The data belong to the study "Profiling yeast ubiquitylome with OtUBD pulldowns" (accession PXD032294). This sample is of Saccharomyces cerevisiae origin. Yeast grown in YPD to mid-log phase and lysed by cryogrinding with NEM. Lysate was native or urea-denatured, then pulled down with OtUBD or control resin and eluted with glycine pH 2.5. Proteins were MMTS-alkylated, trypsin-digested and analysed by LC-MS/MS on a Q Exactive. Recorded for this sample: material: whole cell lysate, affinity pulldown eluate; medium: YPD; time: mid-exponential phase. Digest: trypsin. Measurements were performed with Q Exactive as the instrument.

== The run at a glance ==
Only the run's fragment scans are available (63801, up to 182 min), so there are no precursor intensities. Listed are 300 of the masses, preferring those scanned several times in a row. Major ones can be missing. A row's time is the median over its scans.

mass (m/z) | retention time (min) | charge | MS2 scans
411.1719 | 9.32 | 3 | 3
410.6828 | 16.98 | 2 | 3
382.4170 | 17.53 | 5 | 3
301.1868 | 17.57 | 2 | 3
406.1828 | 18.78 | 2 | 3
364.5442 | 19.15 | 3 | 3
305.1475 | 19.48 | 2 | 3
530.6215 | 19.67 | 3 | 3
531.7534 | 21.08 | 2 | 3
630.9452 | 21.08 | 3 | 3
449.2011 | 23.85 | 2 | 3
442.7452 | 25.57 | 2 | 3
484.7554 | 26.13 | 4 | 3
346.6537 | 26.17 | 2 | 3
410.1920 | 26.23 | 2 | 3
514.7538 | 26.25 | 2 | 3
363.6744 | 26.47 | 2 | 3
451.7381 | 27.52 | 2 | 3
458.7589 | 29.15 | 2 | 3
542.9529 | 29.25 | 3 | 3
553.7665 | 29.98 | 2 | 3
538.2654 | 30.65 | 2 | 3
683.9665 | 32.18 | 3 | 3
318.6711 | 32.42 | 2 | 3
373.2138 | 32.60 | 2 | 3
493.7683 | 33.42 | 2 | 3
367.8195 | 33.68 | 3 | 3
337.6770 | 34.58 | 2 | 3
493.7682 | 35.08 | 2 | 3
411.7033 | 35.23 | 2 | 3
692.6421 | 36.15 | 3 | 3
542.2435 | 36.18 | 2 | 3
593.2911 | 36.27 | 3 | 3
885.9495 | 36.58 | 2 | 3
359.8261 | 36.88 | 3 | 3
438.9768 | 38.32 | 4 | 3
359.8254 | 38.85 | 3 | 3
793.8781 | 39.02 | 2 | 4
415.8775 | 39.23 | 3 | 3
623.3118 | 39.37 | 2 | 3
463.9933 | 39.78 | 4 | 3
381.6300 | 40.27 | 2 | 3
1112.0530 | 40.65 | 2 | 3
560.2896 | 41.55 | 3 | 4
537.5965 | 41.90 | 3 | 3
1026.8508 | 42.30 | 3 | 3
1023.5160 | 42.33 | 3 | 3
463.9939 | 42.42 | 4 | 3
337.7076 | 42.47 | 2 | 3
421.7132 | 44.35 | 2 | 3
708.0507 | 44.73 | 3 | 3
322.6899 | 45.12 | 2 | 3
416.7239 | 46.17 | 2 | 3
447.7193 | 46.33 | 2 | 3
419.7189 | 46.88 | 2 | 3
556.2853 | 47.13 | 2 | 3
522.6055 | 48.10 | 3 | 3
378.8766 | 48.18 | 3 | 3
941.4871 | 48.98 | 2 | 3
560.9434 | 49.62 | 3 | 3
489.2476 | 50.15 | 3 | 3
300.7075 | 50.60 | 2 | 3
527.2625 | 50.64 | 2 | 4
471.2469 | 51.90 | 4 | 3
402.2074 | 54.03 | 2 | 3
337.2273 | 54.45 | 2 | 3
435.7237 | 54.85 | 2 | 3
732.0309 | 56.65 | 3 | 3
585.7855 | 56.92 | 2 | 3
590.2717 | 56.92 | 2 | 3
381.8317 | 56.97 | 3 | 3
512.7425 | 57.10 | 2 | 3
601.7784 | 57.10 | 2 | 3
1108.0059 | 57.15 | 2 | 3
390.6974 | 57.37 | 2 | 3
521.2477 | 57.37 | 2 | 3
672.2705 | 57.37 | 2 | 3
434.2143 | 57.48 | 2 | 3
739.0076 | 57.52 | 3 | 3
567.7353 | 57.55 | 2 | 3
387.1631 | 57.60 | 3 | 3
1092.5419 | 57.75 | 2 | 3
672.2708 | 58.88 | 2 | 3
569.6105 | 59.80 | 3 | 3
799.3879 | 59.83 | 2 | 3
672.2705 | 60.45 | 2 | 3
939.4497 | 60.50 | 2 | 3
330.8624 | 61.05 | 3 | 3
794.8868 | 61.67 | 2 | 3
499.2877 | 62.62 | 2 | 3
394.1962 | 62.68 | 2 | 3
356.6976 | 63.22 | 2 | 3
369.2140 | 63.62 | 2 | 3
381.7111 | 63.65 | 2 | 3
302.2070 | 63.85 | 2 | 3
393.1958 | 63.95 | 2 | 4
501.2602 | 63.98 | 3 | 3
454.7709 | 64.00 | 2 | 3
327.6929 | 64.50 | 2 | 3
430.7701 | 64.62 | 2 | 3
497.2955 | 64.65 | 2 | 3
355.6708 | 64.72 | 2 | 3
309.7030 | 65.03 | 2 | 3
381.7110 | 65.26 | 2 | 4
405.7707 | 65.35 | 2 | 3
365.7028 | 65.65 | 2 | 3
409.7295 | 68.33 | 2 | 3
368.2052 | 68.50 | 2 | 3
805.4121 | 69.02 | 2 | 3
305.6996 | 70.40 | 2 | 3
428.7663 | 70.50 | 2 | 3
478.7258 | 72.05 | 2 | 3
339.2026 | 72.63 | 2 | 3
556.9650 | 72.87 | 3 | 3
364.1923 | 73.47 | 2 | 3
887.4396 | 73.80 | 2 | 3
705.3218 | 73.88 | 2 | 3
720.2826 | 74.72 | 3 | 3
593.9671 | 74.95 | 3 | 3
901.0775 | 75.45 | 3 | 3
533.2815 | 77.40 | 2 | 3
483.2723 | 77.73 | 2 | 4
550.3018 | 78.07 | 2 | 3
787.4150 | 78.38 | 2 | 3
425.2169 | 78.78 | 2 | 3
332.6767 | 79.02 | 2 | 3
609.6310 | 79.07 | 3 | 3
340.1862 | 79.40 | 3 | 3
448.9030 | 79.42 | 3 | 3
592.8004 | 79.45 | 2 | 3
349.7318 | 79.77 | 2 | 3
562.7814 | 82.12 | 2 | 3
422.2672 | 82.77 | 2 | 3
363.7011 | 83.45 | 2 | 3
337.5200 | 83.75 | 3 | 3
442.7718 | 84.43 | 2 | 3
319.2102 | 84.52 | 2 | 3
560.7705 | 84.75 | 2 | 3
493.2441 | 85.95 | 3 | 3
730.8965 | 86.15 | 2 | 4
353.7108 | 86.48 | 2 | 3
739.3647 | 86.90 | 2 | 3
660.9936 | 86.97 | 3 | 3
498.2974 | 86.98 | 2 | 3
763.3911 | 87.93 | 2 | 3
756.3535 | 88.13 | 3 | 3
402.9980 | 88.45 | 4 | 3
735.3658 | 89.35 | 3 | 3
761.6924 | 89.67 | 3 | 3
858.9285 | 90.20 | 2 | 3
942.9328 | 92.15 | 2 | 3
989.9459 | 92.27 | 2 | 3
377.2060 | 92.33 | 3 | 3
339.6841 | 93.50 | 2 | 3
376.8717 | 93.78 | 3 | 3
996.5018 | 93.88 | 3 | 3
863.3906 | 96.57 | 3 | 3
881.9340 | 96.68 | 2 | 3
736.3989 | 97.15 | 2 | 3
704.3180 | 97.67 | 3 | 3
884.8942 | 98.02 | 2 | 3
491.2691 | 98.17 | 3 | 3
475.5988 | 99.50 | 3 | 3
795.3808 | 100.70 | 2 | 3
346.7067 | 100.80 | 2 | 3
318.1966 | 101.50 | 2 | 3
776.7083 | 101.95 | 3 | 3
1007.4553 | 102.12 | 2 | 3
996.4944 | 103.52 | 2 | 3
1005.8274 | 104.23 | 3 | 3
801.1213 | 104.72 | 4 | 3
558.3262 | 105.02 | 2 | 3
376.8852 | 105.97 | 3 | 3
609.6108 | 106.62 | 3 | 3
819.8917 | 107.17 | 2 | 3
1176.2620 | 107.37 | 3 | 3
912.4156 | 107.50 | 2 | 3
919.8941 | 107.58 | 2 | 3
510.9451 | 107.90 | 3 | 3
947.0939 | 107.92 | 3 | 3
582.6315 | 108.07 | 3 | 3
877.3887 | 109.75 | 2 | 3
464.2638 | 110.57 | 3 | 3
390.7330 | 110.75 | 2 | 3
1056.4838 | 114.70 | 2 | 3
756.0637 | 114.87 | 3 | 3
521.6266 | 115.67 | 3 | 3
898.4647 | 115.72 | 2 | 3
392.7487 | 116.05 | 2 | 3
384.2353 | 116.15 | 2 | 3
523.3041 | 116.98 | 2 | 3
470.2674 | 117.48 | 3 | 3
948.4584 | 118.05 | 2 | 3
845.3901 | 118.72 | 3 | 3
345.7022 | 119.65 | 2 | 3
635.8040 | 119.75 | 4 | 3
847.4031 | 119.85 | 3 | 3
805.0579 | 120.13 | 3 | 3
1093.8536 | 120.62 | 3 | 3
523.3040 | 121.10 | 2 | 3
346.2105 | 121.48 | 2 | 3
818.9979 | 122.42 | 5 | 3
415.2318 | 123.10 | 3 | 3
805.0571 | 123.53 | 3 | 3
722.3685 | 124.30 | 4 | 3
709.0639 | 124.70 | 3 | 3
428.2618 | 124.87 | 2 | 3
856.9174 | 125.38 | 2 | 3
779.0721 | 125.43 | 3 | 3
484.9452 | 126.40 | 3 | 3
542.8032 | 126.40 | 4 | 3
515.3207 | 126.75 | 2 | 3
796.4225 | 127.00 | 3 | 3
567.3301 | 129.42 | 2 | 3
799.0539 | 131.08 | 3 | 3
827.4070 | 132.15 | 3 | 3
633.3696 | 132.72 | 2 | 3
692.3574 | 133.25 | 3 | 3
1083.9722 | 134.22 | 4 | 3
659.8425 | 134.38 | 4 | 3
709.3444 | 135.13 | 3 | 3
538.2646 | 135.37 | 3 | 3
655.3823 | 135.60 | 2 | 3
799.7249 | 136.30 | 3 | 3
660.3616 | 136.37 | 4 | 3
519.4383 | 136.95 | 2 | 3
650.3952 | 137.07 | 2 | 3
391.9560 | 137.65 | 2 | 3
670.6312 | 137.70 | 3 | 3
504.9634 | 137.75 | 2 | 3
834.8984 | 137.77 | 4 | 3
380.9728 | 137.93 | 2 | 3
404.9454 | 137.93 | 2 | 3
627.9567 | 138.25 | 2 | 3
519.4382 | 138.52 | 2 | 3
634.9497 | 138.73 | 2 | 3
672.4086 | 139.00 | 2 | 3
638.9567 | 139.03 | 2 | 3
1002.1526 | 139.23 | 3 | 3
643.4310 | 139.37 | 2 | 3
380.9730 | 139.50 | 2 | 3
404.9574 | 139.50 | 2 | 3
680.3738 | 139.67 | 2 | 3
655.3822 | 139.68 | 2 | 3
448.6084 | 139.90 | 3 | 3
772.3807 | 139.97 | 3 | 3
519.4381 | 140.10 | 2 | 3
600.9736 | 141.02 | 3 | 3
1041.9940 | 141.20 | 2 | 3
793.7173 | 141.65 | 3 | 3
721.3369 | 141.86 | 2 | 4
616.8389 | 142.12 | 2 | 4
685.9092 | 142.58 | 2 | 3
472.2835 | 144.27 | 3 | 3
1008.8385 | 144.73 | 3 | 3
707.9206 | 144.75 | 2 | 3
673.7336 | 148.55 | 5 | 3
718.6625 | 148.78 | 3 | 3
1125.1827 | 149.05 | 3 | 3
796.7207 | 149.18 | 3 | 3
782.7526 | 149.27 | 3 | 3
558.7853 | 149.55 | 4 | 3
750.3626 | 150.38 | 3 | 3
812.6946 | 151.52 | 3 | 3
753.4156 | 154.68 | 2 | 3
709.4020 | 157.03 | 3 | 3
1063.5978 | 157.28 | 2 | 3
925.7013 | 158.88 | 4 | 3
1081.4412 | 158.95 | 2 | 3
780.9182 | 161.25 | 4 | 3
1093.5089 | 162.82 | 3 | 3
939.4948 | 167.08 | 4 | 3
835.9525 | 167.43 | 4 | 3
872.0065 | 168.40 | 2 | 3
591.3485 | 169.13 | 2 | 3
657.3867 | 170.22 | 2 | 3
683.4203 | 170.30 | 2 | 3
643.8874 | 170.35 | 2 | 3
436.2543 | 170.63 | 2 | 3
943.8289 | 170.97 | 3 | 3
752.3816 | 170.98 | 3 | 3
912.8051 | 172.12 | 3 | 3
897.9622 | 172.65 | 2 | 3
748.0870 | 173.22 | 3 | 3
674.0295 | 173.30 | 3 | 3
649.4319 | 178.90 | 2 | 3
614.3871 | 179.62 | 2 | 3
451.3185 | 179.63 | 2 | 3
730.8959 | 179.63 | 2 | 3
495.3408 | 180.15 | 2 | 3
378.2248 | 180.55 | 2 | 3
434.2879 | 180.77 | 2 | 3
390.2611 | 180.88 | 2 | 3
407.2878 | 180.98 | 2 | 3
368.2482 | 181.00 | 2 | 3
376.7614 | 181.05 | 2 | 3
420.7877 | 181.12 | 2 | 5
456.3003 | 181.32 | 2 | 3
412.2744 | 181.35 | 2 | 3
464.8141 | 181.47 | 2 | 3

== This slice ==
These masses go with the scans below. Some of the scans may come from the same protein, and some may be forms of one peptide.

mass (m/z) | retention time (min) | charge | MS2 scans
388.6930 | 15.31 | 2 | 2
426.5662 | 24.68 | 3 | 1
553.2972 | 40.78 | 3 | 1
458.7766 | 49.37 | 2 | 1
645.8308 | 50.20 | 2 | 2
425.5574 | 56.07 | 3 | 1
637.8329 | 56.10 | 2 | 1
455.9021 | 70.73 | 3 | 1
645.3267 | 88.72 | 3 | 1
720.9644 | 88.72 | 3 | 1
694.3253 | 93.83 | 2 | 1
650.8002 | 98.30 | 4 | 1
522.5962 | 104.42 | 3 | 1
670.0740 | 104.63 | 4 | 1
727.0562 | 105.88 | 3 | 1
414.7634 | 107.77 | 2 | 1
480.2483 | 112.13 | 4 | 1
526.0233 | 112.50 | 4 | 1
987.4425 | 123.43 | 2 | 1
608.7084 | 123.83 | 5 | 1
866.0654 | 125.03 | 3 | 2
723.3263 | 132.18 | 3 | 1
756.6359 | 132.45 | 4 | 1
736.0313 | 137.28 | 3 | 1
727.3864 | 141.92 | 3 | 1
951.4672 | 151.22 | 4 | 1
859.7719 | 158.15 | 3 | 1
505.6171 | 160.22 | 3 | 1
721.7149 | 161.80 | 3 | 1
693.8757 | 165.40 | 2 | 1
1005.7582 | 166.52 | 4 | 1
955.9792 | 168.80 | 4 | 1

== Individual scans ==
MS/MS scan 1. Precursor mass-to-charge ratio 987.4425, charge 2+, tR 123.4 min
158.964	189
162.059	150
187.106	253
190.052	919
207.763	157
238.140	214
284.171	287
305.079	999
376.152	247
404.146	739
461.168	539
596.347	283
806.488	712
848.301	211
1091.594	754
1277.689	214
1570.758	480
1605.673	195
Assignments:
284.171,y2
596.347,y5
806.488,y7
1091.594,y10
1277.689,y12
190.052,b1
305.079,b2
404.146,b3
461.168,b4
162.059,a1
376.152,a3
187.106,SV internal
Top hit: (ac)-M(ox)DVGSC(mmts)SVGNNPLAQLHK [0.90]
Source protein: Peroxisomal targeting signal receptor (PEX5, P35056)

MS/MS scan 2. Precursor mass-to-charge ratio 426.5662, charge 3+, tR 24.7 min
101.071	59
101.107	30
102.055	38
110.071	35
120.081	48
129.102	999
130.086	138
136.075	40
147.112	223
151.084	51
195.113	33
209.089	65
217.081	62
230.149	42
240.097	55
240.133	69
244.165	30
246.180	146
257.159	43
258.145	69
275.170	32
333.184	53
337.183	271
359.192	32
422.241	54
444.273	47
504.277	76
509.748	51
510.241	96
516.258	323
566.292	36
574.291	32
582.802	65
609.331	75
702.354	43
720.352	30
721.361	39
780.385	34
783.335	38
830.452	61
Assignments:
147.112,y1
275.170,y2
422.241,y3
333.184,y5++
780.385,y6
582.802,y9++
566.292,b9++
129.102,y1-H2O
130.086,y1-NH3
257.159,y2-H2O
258.145,y2-NH3
509.748,y8-H2O++
510.241,y8-NH3++
574.291,y9-NH3++
101.071,immonium Q
101.107,immonium K
120.081,immonium F
Top hit: IKQQDDKFQK [0.99]
Source protein: Peroxisomal targeting signal receptor (PEX5, P35056)

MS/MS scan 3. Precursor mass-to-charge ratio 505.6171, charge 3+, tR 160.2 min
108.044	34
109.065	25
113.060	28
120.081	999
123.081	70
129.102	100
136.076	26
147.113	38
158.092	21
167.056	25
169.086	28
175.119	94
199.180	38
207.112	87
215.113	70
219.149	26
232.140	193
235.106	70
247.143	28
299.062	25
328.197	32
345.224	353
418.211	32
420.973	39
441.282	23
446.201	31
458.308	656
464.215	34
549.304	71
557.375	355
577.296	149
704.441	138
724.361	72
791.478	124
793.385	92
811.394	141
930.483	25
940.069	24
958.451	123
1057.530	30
Assignments:
175.119,y1
232.140,y2
345.224,y3
458.308,y4
557.375,y5
704.441,y6
791.478,y7
464.215,b4
577.296,b5
724.361,b6
811.394,b7
958.451,b8
1057.530,b9
158.092,y1-NH3
215.113,y2-NH3
328.197,y3-NH3
441.282,y4-NH3
446.201,b4-H2O
793.385,b7-H2O
549.304,a5
207.112,FS-CO internal
219.149,FV-CO internal
235.106,FS internal
247.143,FV internal
120.081,immonium F
136.076,immonium Y
Top hit: KYGDIFSFVLLGR [0.99]
Source protein: Lanosterol 14-alpha demethylase CYP51 (ERG11, P10614)

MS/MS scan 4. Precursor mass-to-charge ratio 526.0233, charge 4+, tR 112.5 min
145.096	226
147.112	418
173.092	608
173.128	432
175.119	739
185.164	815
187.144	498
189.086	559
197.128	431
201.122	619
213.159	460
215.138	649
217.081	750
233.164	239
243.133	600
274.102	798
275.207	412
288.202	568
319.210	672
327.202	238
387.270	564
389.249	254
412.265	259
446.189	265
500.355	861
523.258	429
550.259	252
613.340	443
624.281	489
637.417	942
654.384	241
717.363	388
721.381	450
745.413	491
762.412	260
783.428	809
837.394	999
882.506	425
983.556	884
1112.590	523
Assignments:
147.112,y1
275.207,y2
412.265,y3
654.384,y5
783.428,y6
882.506,y7
983.556,y8
1112.590,y9
613.340,y10++
721.381,y12++
173.092,b2
446.189,b5
145.096,a2
274.102,SAD internal
Top hit: ATSADLTSELETVEELHKK [0.99]
Source protein: Inner nuclear membrane protein HEH2 (HEH2, Q03281)

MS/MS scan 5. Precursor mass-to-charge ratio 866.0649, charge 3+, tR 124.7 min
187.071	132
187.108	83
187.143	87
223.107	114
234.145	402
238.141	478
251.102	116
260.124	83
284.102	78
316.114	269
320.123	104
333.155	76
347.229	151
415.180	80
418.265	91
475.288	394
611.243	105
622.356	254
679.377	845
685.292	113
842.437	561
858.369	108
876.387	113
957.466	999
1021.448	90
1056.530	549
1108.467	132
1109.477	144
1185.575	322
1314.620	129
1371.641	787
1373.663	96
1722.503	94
Assignments:
234.145,y2
347.229,y3
418.265,y4
475.288,y5
622.356,y6
679.377,y7
842.437,y8
957.466,y9
1056.530,y10
1185.575,y11
1314.620,y12
1371.641,y13
876.387,b8
284.102,b2-NH3
685.292,b6-NH3
858.369,b8-H2O
1108.467,b10-H2O
187.071,GE internal
187.108,SV internal
223.107,SY-CO internal
251.102,SY internal
316.114,GEE internal
333.155,GFGA internal
415.180,VGEE internal
1109.477,b10-H2O isotope
Top hit: WNKDSASSYSVGEEVDYGFGAISK [0.99]
Source protein: Lanosterol 14-alpha demethylase CYP51 (ERG11, P10614)

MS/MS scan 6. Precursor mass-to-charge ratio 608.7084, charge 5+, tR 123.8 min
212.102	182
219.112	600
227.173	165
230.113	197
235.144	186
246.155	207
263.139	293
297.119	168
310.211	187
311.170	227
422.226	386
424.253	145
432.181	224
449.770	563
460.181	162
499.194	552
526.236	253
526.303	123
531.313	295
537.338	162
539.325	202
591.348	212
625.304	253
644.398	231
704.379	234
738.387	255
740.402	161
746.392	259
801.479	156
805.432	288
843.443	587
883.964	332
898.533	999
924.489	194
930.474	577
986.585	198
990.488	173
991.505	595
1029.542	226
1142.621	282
Assignments:
526.303,y4
746.392,y6
843.443,y7
422.226,y7++
930.474,y8
1029.542,y9
1142.621,y10
883.964,y16++
499.194,b4
310.211,VIP internal
311.170,VPN internal
526.236,PAGYH internal
625.304,PAGYHV internal
Top hit: DM(ox)HVPNTSYVIPAGYHVLVSPGYTHLR [0.90]
Source protein: Lanosterol 14-alpha demethylase CYP51 (ERG11, P10614)

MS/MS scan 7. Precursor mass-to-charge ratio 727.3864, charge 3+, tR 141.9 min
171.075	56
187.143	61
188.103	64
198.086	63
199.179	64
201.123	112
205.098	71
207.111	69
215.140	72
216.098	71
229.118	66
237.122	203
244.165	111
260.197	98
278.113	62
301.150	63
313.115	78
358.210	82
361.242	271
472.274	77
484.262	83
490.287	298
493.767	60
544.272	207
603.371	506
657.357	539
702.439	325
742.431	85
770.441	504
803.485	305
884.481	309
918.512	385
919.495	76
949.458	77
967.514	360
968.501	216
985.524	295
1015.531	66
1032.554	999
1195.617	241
Assignments:
260.197,y2
361.242,y3
490.287,y4
603.371,y5
702.439,y6
803.485,y7
918.512,y8
1032.554,y9
1195.617,y10
301.150,b3
544.272,b6
657.357,b7
770.441,b8
884.481,b9
985.524,b10
472.274,y4-H2O
1015.531,y9-NH3
967.514,b10-H2O
968.501,b10-NH3
484.262,b10-H2O++
187.143,TL-CO internal
188.103,NT-CO internal
198.086,NT-H2O internal
201.123,SL internal
215.140,TL internal
216.098,NT internal
278.113,YN internal
Top hit: KGDVGSLLNTYNDTVIETLK [0.99]
Source protein: Peroxisomal targeting signal receptor (PEX5, P35056)

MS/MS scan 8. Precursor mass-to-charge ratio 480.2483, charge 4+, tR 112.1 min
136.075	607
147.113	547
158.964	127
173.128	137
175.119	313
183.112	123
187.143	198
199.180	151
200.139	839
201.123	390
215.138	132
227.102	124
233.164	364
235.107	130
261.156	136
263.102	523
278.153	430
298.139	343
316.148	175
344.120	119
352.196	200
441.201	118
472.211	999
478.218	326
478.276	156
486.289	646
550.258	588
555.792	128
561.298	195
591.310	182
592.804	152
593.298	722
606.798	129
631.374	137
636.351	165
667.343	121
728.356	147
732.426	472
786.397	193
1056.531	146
Assignments:
147.113,y1
278.153,y2
478.276,y4
593.298,y5
667.343,y11++
472.211,b4
550.258,b9++
606.798,b10++
298.139,IDS-H2O internal
316.148,IDS internal
344.120,NND internal
Top hit: KNNDIQDRDLIDSLMK [0.99]
Source protein: Lanosterol 14-alpha demethylase CYP51 (ERG11, P10614)

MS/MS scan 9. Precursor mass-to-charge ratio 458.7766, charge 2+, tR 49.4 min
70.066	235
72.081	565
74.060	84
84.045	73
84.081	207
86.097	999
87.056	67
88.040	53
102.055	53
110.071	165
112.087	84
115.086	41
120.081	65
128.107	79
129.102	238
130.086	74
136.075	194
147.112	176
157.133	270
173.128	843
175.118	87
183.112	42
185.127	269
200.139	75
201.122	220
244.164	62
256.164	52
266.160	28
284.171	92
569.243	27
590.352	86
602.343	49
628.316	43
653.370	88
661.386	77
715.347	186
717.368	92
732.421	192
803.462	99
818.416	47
Assignments:
147.112,y1
590.352,y6
661.386,y7
732.421,y8
803.462,y9
185.127,b2
256.164,b3
129.102,y1-H2O
130.086,y1-NH3
157.133,a2
74.060,immonium T
84.081,immonium K-NH3
86.097,immonium L/I
Top hit: LAAATATGIK [0.99]
Source protein: Small ribosomal subunit protein RACK1 (ASC1, P38011)

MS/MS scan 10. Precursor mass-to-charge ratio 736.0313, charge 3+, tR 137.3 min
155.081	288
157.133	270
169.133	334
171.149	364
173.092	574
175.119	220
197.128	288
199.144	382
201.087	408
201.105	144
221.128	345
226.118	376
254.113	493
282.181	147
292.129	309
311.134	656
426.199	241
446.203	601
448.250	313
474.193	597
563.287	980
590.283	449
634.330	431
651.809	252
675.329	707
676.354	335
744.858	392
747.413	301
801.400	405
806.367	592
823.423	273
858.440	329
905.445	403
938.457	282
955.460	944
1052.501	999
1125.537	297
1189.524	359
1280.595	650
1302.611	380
Assignments:
590.283,y5
955.460,y8
1189.524,y10
1302.611,y11
651.809,y11++
744.858,y13++
801.400,y14++
201.087,b2
254.113,b3-H2O
311.134,b4-H2O
474.193,b5-H2O
173.092,a2
292.129,AGY internal
Top hit: EAAGYLLSVLSM(ox)HEVNTNNK [0.90]
Source protein: Peroxisomal targeting signal receptor (PEX5, P35056)

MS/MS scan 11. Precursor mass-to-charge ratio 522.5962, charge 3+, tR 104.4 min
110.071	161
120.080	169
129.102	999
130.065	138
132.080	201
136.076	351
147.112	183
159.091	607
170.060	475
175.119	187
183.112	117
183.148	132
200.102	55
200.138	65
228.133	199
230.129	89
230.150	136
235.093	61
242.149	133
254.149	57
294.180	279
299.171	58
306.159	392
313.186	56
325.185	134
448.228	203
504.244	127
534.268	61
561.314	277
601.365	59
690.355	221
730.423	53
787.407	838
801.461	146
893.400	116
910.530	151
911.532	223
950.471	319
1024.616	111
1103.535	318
Assignments:
175.119,y1
448.228,y3
561.314,y4
690.355,y5
787.407,y6
950.471,y7
230.129,a2
136.076,immonium Y
159.091,immonium W
Top hit: WAETKYPEIWSR [0.99]
Source protein: Peroxisomal targeting signal receptor (PEX5, P35056)

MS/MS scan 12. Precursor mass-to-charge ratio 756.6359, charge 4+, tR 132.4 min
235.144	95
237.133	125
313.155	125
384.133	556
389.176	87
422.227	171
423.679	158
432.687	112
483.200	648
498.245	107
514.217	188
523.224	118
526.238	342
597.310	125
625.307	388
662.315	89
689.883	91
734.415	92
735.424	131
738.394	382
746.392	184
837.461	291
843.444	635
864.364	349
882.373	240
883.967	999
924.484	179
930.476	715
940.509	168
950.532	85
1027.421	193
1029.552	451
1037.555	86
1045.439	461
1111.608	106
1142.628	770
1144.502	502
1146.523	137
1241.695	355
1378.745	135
Compared with scan 6, the neutral mass is about 15.99 Da lighter. The peaks in common include that scan's y6, y7, y7++, y8, y9, y10 and y16++. Shifted by that mass: scan 6's b4 to 483.200.
Assignments:
746.392,y6
843.444,y7
422.227,y7++
930.476,y8
1029.552,y9
1142.628,y10
1241.695,y11
1378.745,y12
689.883,y12++
883.967,y16++
940.509,y17++
384.133,b3
483.200,b4
882.373,b8
1045.439,b9
523.224,b9++
1144.502,b10
864.364,b8-H2O
432.687,b8-H2O++
1027.421,b9-H2O
514.217,b9-H2O++
237.133,HV internal
526.238,PAGYH internal
625.307,PAGYHV internal
662.315,PNTSYV internal
Top hit: DMHVPNTSYVIPAGYHVLVSPGYTHLR [0.99]
Source protein: Lanosterol 14-alpha demethylase CYP51 (ERG11, P10614)

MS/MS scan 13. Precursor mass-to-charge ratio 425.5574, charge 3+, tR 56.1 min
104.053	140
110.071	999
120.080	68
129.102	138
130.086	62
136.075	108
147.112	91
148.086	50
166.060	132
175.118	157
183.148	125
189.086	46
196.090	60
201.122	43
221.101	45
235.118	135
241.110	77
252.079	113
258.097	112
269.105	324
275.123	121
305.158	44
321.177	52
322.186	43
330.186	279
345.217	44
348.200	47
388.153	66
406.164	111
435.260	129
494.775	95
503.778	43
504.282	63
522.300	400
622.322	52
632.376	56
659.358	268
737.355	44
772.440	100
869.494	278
Assignments:
175.118,y1
322.186,y2
522.300,y4
659.358,y5
330.186,y5++
772.440,y6
869.494,y7
503.778,y8++
269.105,b2
406.164,b3
305.158,y2-NH3
321.177,y5-H2O++
494.775,y8-H2O++
388.153,b3-H2O
241.110,a2
201.122,SL internal
235.118,HP internal
275.123,HH internal
348.200,HPL internal
104.053,immonium M
110.071,immonium H
120.080,immonium F
Top hit: MHHPLHSLFR [0.99]
Source protein: Lanosterol 14-alpha demethylase CYP51 (ERG11, P10614)

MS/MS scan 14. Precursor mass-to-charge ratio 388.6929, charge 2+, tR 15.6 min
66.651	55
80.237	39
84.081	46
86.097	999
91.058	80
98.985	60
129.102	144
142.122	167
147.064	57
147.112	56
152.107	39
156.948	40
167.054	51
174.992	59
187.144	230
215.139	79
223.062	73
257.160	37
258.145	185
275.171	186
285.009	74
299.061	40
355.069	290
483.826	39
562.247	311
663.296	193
Assignments:
147.112,y1
275.171,y2
562.247,y5
663.296,y6
215.139,b2
129.102,y1-H2O
257.160,y2-H2O
258.145,y2-NH3
187.144,a2
84.081,immonium K-NH3
86.097,immonium L/I
Top hit: LTGDDQK [0.98]
Source protein: Small ribosomal subunit protein RACK1 (ASC1, P38011)

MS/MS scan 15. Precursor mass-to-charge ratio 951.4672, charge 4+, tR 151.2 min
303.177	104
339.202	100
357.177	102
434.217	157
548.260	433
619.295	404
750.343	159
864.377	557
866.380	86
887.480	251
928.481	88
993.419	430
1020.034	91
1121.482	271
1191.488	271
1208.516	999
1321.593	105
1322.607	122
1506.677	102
Assignments:
303.177,y2
434.217,y3
548.260,y4
619.295,y5
750.343,y6
864.377,y7
993.419,y8
1121.482,y9
1208.516,y10
1321.593,y11
1506.677,y13
357.177,b3
1191.488,y10-NH3
339.202,PLQ internal
1322.607,y11 isotope
Top hit: LNESPLQGTNKPGISEAFISNVNAISQENMANMQR [0.90]
Source protein: Peroxisomal targeting signal receptor (PEX5, P35056)

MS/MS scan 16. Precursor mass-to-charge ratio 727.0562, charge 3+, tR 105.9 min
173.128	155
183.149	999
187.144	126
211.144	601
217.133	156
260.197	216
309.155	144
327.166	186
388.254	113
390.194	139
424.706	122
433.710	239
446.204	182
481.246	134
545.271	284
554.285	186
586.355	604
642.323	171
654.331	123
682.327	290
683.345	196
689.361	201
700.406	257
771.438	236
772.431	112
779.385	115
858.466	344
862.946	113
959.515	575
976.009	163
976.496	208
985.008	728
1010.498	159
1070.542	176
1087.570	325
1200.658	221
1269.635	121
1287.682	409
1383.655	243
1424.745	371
Assignments:
260.197,y2
388.254,y3
586.355,y5
771.438,y7
858.466,y8
959.515,y9
1087.570,y10
1200.658,y11
1287.682,y12
1424.745,y13
862.946,y16++
985.008,y18++
689.361,y19+++
211.144,b2
1070.542,y10-NH3
976.009,y18-H2O++
976.496,y18-NH3++
481.246,b9-H2O++
183.149,a2
309.155,PTQ-H2O internal
327.166,PTQ internal
446.204,PFSN internal
545.271,PFSNV internal
642.323,PPFSNV internal
682.327,PFSNVH internal
Top hit: LPPFSNVHSLQTSANPTQIK [0.99]
Source protein: Peroxisomal targeting signal receptor (PEX5, P35056)

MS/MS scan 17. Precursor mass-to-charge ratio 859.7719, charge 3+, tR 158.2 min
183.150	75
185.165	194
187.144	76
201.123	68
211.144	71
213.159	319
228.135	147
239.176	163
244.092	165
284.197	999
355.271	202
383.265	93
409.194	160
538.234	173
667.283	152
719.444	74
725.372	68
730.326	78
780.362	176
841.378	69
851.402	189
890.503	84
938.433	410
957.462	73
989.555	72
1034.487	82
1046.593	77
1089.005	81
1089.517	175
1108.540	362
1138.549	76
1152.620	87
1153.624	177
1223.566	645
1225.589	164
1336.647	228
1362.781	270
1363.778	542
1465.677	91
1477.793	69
Assignments:
409.194,y3
538.234,y4
667.283,y5
780.362,y6
851.402,y7
938.433,y8
1108.540,y10
1223.566,y11
1336.647,y12
1465.677,y13
284.197,b3
383.265,b4
1034.487,y9-NH3
1089.005,y19-NH3++
1138.549,y20-NH3++
355.271,a4
185.165,LV-CO internal
201.123,IS internal
213.159,LV internal
228.135,VQ internal
244.092,NE internal
Top hit: LGLVQTQNEKELN(deam)GISALEEC(mmts)LK selected as M+1 [0.90]
Source protein: Peroxisomal targeting signal receptor (PEX5, P35056)

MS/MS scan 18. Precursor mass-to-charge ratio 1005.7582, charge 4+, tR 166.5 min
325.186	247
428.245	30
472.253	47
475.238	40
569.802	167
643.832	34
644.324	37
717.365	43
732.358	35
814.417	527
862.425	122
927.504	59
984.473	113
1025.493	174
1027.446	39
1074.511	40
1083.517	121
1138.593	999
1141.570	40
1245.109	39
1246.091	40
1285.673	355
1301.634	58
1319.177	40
Assignments:
475.238,y3
717.365,y5
814.417,y6
927.504,y7
1285.673,y10
428.245,b4
644.324,b6
862.425,b8
1025.493,b9
1138.593,b10
569.802,b10++
1301.634,b11
1245.109,b22++
1074.511,b19-NH3++
325.186,PIN internal
472.253,PINF internal
Top hit: AKLDTDFAYLYSDLDKGFTPINFVFPNLPLEHYR [0.90]
Source protein: Lanosterol 14-alpha demethylase CYP51 (ERG11, P10614)

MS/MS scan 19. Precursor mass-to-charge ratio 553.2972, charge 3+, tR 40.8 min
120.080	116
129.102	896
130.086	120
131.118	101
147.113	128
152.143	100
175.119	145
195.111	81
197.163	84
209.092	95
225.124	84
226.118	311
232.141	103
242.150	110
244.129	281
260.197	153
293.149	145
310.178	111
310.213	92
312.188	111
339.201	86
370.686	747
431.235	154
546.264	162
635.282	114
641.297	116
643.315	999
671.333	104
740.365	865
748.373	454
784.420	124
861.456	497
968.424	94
Assignments: none
Top hit: no reliable match

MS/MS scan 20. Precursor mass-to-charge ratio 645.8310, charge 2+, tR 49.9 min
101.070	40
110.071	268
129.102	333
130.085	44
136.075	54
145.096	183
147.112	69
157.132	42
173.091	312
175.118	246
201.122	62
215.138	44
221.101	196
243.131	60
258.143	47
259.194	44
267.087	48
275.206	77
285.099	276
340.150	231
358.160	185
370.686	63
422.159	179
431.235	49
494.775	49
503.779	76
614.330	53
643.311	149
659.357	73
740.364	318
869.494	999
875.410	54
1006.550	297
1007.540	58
Compared with scan 13, this peptide measures about 16.00 Da heavier. Shared peaks include that scan's y1, y5, y7 and y8++. Moved by the same mass: that scan's b2 to 285.099, b3 to 422.159.
Assignments:
175.118,y1
659.357,y5
869.494,y7
1006.550,y8
503.779,y8++
285.099,b2
422.159,b3
494.775,y8-H2O++
221.101,b2-CH4SO
267.087,b2-H2O
358.160,b3-CH4SO
201.122,SL internal
110.071,immonium H
Top hit: M(ox)HHPLHSLFR [0.90]
Source protein: Lanosterol 14-alpha demethylase CYP51 (ERG11, P10614)

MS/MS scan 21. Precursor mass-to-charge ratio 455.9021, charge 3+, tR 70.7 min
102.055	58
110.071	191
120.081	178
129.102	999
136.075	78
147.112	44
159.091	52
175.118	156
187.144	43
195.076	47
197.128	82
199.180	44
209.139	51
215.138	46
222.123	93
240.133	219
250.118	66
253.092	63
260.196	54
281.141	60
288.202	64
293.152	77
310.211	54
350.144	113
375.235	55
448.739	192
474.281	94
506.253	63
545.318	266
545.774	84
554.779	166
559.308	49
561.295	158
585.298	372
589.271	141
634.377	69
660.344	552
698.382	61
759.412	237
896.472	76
Assignments:
175.118,y1
288.202,y2
474.281,y3
545.318,y4
660.344,y5
759.412,y6
896.472,y7
448.739,y7++
506.253,y8++
554.779,y9++
545.774,y9-H2O++
240.133,b2-H2O
589.271,b5-H2O
102.055,a1
253.092,DH internal
350.144,PDH internal
110.071,immonium H
159.091,immonium W
Top hit: EKPDHVDAWLR [0.99]
Source protein: Peroxisomal targeting signal receptor (PEX5, P35056)

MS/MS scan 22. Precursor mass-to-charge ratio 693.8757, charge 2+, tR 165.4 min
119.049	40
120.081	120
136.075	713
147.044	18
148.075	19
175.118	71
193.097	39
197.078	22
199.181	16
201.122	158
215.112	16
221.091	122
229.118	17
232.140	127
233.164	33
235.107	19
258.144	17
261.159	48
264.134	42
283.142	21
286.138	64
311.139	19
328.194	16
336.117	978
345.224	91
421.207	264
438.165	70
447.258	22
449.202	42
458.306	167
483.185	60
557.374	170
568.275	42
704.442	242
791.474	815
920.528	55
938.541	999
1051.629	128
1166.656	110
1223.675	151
Against scan 3, this peptide measures about 128.09 Da lighter. Recurring here: scan 3's y1, y2, y3, y4, y5, y6 and y7. Moved by the same mass: scan 3's b4 to 336.117 (b3 here), b5 to 449.202 (b4 here).
Assignments:
175.118,y1
232.140,y2
345.224,y3
458.306,y4
557.374,y5
704.442,y6
791.474,y7
938.541,y8
1051.629,y9
1166.656,y10
1223.675,y11
221.091,b2
336.117,b3
449.202,b4
215.112,y2-NH3
328.194,y3-NH3
920.528,y8-H2O
193.097,a2
421.207,a4
201.122,DI-CO internal
229.118,DI internal
233.164,IF-CO internal
235.107,FS internal
261.159,IF internal
286.138,GDI internal
447.258,SFVL internal
120.081,immonium F
136.075,immonium Y
Top hit: YGDIFSFVLLGR [0.99]
Source protein: Lanosterol 14-alpha demethylase CYP51 (ERG11, P10614)

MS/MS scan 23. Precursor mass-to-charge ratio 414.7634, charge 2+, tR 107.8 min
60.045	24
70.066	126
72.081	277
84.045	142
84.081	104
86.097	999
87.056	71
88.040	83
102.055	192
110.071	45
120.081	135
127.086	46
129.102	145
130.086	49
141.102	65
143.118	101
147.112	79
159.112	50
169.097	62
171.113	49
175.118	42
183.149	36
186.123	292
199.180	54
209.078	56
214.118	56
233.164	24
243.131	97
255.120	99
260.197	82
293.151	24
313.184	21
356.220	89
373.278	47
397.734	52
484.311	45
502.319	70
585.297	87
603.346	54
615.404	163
Assignments:
147.112,y1
260.197,y2
373.278,y3
502.319,y4
615.404,y5
214.118,b2
129.102,y1-H2O
130.086,y1-NH3
484.311,y4-H2O
87.056,a1
186.123,a2
243.131,LE internal
72.081,immonium V
84.045,immonium E-H2O
84.081,immonium K-NH3
86.097,immonium L/I
102.055,immonium E
Top hit: NVLEILK [0.99]
Source protein: Inner nuclear membrane protein HEH2 (HEH2, Q03281)

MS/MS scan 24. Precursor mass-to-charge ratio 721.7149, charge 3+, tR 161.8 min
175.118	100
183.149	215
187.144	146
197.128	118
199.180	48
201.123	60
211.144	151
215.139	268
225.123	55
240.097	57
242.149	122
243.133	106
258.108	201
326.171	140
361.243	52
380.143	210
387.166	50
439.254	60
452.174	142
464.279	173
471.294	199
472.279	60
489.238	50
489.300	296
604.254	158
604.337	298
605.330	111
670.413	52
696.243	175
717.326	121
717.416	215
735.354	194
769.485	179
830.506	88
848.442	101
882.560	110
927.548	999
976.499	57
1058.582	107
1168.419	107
Assignments:
361.243,y3
489.300,y4
604.337,y5
717.416,y6
830.506,y7
927.548,y8
464.279,y8++
1058.582,y9
243.133,b2
735.354,b6
848.442,b7
976.499,b8
471.294,y4-H2O
472.279,y4-NH3
225.123,b2-H2O
326.171,b3-H2O
489.238,b4-H2O
604.254,b5-H2O
215.139,a2
183.149,PL-CO internal
211.144,PL internal
240.097,QE-H2O internal
242.149,LQ internal
258.108,QE internal
380.143,TYD internal
439.254,PLLN(deam) internal
Top hit: ELTYDLLQEMPLLN(deam)QTIK [0.98]
Source protein: Lanosterol 14-alpha demethylase CYP51 (ERG11, P10614)

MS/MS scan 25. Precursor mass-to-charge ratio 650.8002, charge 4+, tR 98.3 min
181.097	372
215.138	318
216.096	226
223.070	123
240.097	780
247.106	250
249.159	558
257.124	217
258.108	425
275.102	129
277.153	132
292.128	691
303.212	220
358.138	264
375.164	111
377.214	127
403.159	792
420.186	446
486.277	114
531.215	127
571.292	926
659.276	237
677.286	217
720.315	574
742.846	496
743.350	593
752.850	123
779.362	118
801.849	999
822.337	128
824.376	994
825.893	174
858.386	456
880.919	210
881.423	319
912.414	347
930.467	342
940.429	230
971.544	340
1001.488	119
Assignments: none
Top hit: none found

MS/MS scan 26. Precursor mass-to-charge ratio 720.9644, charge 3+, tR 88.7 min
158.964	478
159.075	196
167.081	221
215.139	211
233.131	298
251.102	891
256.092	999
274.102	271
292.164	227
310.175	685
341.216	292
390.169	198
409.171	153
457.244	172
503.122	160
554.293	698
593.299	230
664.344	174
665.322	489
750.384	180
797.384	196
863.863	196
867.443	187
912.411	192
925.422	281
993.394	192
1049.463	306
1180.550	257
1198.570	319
Assignments:
310.175,y2
457.244,y3
554.293,y4
797.384,y6
912.411,y7
1049.463,y8
159.075,b2
274.102,b3
292.164,y2-H2O
665.322,y5-NH3
993.394,y16-NH3++
256.092,b3-H2O
Top hit: GTDYNADDLM(ox)HDDQPFYK [0.90]
Source protein: Low-affinity glucose transporter HXT4 (HXT4, P32467)

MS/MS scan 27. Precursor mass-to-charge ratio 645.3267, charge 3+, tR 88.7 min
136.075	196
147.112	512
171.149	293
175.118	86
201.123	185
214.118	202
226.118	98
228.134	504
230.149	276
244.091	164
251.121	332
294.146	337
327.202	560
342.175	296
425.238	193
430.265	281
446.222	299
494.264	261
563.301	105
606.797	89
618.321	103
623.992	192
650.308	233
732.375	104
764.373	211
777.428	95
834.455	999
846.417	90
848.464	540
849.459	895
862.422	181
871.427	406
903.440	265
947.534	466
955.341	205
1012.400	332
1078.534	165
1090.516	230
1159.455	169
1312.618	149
Relative to scan 8, this peptide measures about 15.99 Da heavier. Shared peaks include scan 8's b10++ and y1. Shifted by that mass: that scan's y2 to 294.146, y4 to 494.264.
Assignments:
147.112,y1
294.146,y2
494.264,y4
846.417,y14++
903.440,y15++
606.797,b10++
764.373,b13++
230.149,y2-CH4SO
430.265,y4-CH4SO
226.118,b2-NH3
623.992,prec-CH4SO+++
Top hit: KNNDIQDRDLIDSLM(ox)K [0.90]
Source protein: Lanosterol 14-alpha demethylase CYP51 (ERG11, P10614)

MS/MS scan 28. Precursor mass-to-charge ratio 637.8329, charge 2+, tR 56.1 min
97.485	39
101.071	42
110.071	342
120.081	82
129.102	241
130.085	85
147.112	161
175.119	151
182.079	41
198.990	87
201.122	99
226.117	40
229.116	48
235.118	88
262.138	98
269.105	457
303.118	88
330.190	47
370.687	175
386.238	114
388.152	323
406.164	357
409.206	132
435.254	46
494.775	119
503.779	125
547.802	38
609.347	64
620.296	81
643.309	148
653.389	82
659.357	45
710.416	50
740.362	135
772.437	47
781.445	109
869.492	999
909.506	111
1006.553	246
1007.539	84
Same neutral mass as scan 13, at another charge and at about the same time. Recurring here: scan 13's b2, b3, y1, y5, y6, y7 and y8++.
Assignments:
175.119,y1
659.357,y5
772.437,y6
869.492,y7
435.254,y7++
1006.553,y8
503.779,y8++
269.105,b2
406.164,b3
494.775,y8-H2O++
388.152,b3-H2O
201.122,SL internal
235.118,HP internal
110.071,immonium H
120.081,immonium F
Top hit: MHHPLHSLFR [0.99]
Source protein: Lanosterol 14-alpha demethylase CYP51 (ERG11, P10614)

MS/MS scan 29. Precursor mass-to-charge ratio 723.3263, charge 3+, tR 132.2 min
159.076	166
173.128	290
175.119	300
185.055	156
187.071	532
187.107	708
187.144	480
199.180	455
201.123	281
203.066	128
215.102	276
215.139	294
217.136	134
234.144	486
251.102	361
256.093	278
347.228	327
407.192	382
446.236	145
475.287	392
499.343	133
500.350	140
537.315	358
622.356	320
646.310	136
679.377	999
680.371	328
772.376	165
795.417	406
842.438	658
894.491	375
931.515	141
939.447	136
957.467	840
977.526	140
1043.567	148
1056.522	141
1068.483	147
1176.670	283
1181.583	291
Relative to scan 5, this peptide measures about 428.22 Da lighter. Shared peaks include scan 5's y2, y3, y5, y6, y7, y8 and y9.
Assignments:
234.144,y2
347.228,y3
475.287,y5
622.356,y6
679.377,y7
842.438,y8
957.467,y9
203.066,b2
201.123,y4-NH3++
185.055,b2-H2O
256.093,b3-H2O
407.192,YSVG internal
Top hit: DSASSYSVGEEVDYGFGAISK [0.90]
Source protein: Lanosterol 14-alpha demethylase CYP51 (ERG11, P10614)

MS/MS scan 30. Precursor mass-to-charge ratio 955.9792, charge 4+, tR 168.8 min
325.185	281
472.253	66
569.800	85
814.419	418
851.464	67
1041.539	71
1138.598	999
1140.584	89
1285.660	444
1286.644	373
Assignments:
814.419,y6
1041.539,y8
1138.598,y9
569.800,y9++
1285.660,y10
325.185,PIN internal
472.253,PINF internal
Top hit: LDTDFAYLYSDLDKGFTPINFVFPNLPLEHYR [0.60]
Source protein: Lanosterol 14-alpha demethylase CYP51 (ERG11, P10614), if the peptide is right

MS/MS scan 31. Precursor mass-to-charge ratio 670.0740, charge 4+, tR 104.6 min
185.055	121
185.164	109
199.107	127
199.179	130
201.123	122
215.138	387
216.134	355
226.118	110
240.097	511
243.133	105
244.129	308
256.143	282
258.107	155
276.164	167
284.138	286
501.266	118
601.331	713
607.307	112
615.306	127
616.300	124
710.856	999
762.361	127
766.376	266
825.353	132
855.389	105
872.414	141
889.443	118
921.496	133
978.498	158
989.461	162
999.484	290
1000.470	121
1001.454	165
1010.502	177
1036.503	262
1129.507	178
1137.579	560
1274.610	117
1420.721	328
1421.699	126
Assignments:
921.496,y7
1137.579,y9
1420.721,y11
710.856,y11++
216.134,b2
501.266,b5
615.306,b6
872.414,b8
1001.454,b9
1129.507,b10
766.376,y12-NH3++
199.107,b2-NH3
855.389,b8-NH3
Top hit: SKEGVNEQEQQPWTDQFEKLEK [0.90]
Source protein: Peroxisomal targeting signal receptor (PEX5, P35056)

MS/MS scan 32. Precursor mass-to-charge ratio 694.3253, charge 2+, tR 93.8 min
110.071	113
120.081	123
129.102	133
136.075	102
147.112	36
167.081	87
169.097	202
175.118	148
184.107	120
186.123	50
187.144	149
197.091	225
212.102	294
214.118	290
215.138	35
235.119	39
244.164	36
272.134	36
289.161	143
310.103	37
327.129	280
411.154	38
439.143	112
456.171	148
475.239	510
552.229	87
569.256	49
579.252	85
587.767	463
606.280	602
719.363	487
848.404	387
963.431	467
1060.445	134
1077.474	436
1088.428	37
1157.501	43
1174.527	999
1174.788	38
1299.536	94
Assignments:
175.118,y1
289.161,y2
475.239,y3
606.280,y4
719.363,y5
848.404,y6
963.431,y7
1077.474,y8
1174.527,y9
587.767,y9++
214.118,b2
272.134,y2-NH3
1060.445,y8-NH3
1157.501,y9-NH3
579.252,y9-NH3++
197.091,b2-NH3
186.123,a2
184.107,NP-CO internal
212.102,NP internal
327.129,PND internal
456.171,PNDE internal
569.256,PNDEL internal
Top hit: VNPNDELMWNR [0.99]
Source protein: Peroxisomal targeting signal receptor (PEX5, P35056)

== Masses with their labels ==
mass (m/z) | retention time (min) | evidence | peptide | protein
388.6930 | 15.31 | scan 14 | LTGDDQK | ASC1
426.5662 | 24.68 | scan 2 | IKQQDDKFQK | PEX5
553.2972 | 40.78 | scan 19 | unknown | -
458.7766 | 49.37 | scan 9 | LAAATATGIK | ASC1
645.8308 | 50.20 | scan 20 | M(ox)HHPLHSLFR | ERG11
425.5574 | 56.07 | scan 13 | MHHPLHSLFR | ERG11
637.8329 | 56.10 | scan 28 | MHHPLHSLFR | ERG11
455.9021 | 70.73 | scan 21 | EKPDHVDAWLR | PEX5
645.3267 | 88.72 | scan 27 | KNNDIQDRDLIDSLM(ox)K | ERG11
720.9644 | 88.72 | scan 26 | GTDYNADDLM(ox)HDDQPFYK | HXT4
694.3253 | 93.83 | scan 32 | VNPNDELMWNR | PEX5
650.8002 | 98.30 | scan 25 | unknown | -
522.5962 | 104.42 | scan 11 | WAETKYPEIWSR | PEX5
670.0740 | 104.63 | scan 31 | SKEGVNEQEQQPWTDQFEKLEK | PEX5
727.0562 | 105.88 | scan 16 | LPPFSNVHSLQTSANPTQIK | PEX5
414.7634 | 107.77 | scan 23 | NVLEILK | HEH2
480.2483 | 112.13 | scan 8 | KNNDIQDRDLIDSLMK | ERG11
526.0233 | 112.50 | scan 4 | ATSADLTSELETVEELHKK | HEH2
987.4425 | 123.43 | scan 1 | (ac)-M(ox)DVGSC(mmts)SVGNNPLAQLHK | PEX5
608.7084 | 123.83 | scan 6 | DM(ox)HVPNTSYVIPAGYHVLVSPGYTHLR | ERG11
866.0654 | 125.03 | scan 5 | WNKDSASSYSVGEEVDYGFGAISK | ERG11
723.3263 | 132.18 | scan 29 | DSASSYSVGEEVDYGFGAISK | ERG11
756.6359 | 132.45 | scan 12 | DMHVPNTSYVIPAGYHVLVSPGYTHLR | ERG11
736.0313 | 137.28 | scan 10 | EAAGYLLSVLSM(ox)HEVNTNNK | PEX5
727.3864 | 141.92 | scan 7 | KGDVGSLLNTYNDTVIETLK | PEX5
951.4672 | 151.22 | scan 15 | LNESPLQGTNKPGISEAFISNVNAISQENMANMQR | PEX5
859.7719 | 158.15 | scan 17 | LGLVQTQNEKELN(deam)GISALEEC(mmts)LK selected as M+1 | PEX5
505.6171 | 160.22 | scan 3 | KYGDIFSFVLLGR | ERG11
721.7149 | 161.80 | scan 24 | ELTYDLLQEMPLLN(deam)QTIK | ERG11
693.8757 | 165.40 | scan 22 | YGDIFSFVLLGR | ERG11
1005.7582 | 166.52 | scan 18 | AKLDTDFAYLYSDLDKGFTPINFVFPNLPLEHYR | ERG11
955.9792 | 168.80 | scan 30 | LDTDFAYLYSDLDKGFTPINFVFPNLPLEHYR (uncertain) | ERG11, if the peptide is right

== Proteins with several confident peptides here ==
- Scans 1, 2, 7, 10, 11, 15, 16, 17, 21, 31 and 32: 11 peptides of Peroxisomal targeting signal receptor (PEX5, P35056). These scans cover residues 1-18, 36-70, 93-112, 192-213, 342-375, 407-428, 486-496 and 543-582 of its 612 residues.
- Scans 3, 5, 6, 8, 12, 13, 18, 20, 22, 24, 27, 28 and 29: 9 peptides of Lanosterol 14-alpha demethylase CYP51 (ERG11, P10614). These scans cover residues 86-98, 219-252, 274-289, 354-371, 376-385, 390-416 and 431-454 of its 530 residues. Scan 30 may belong here too.
- Scans 4 and 23: 2 peptides of Inner nuclear membrane protein HEH2 (HEH2, Q03281). These scans cover residues 151-169 and 490-496 of its 663 residues.
- Scans 9 and 14: 2 peptides of Small ribosomal subunit protein RACK1 (ASC1, P38011). These scans cover residues 47-53 and 252-261 of its 319 residues.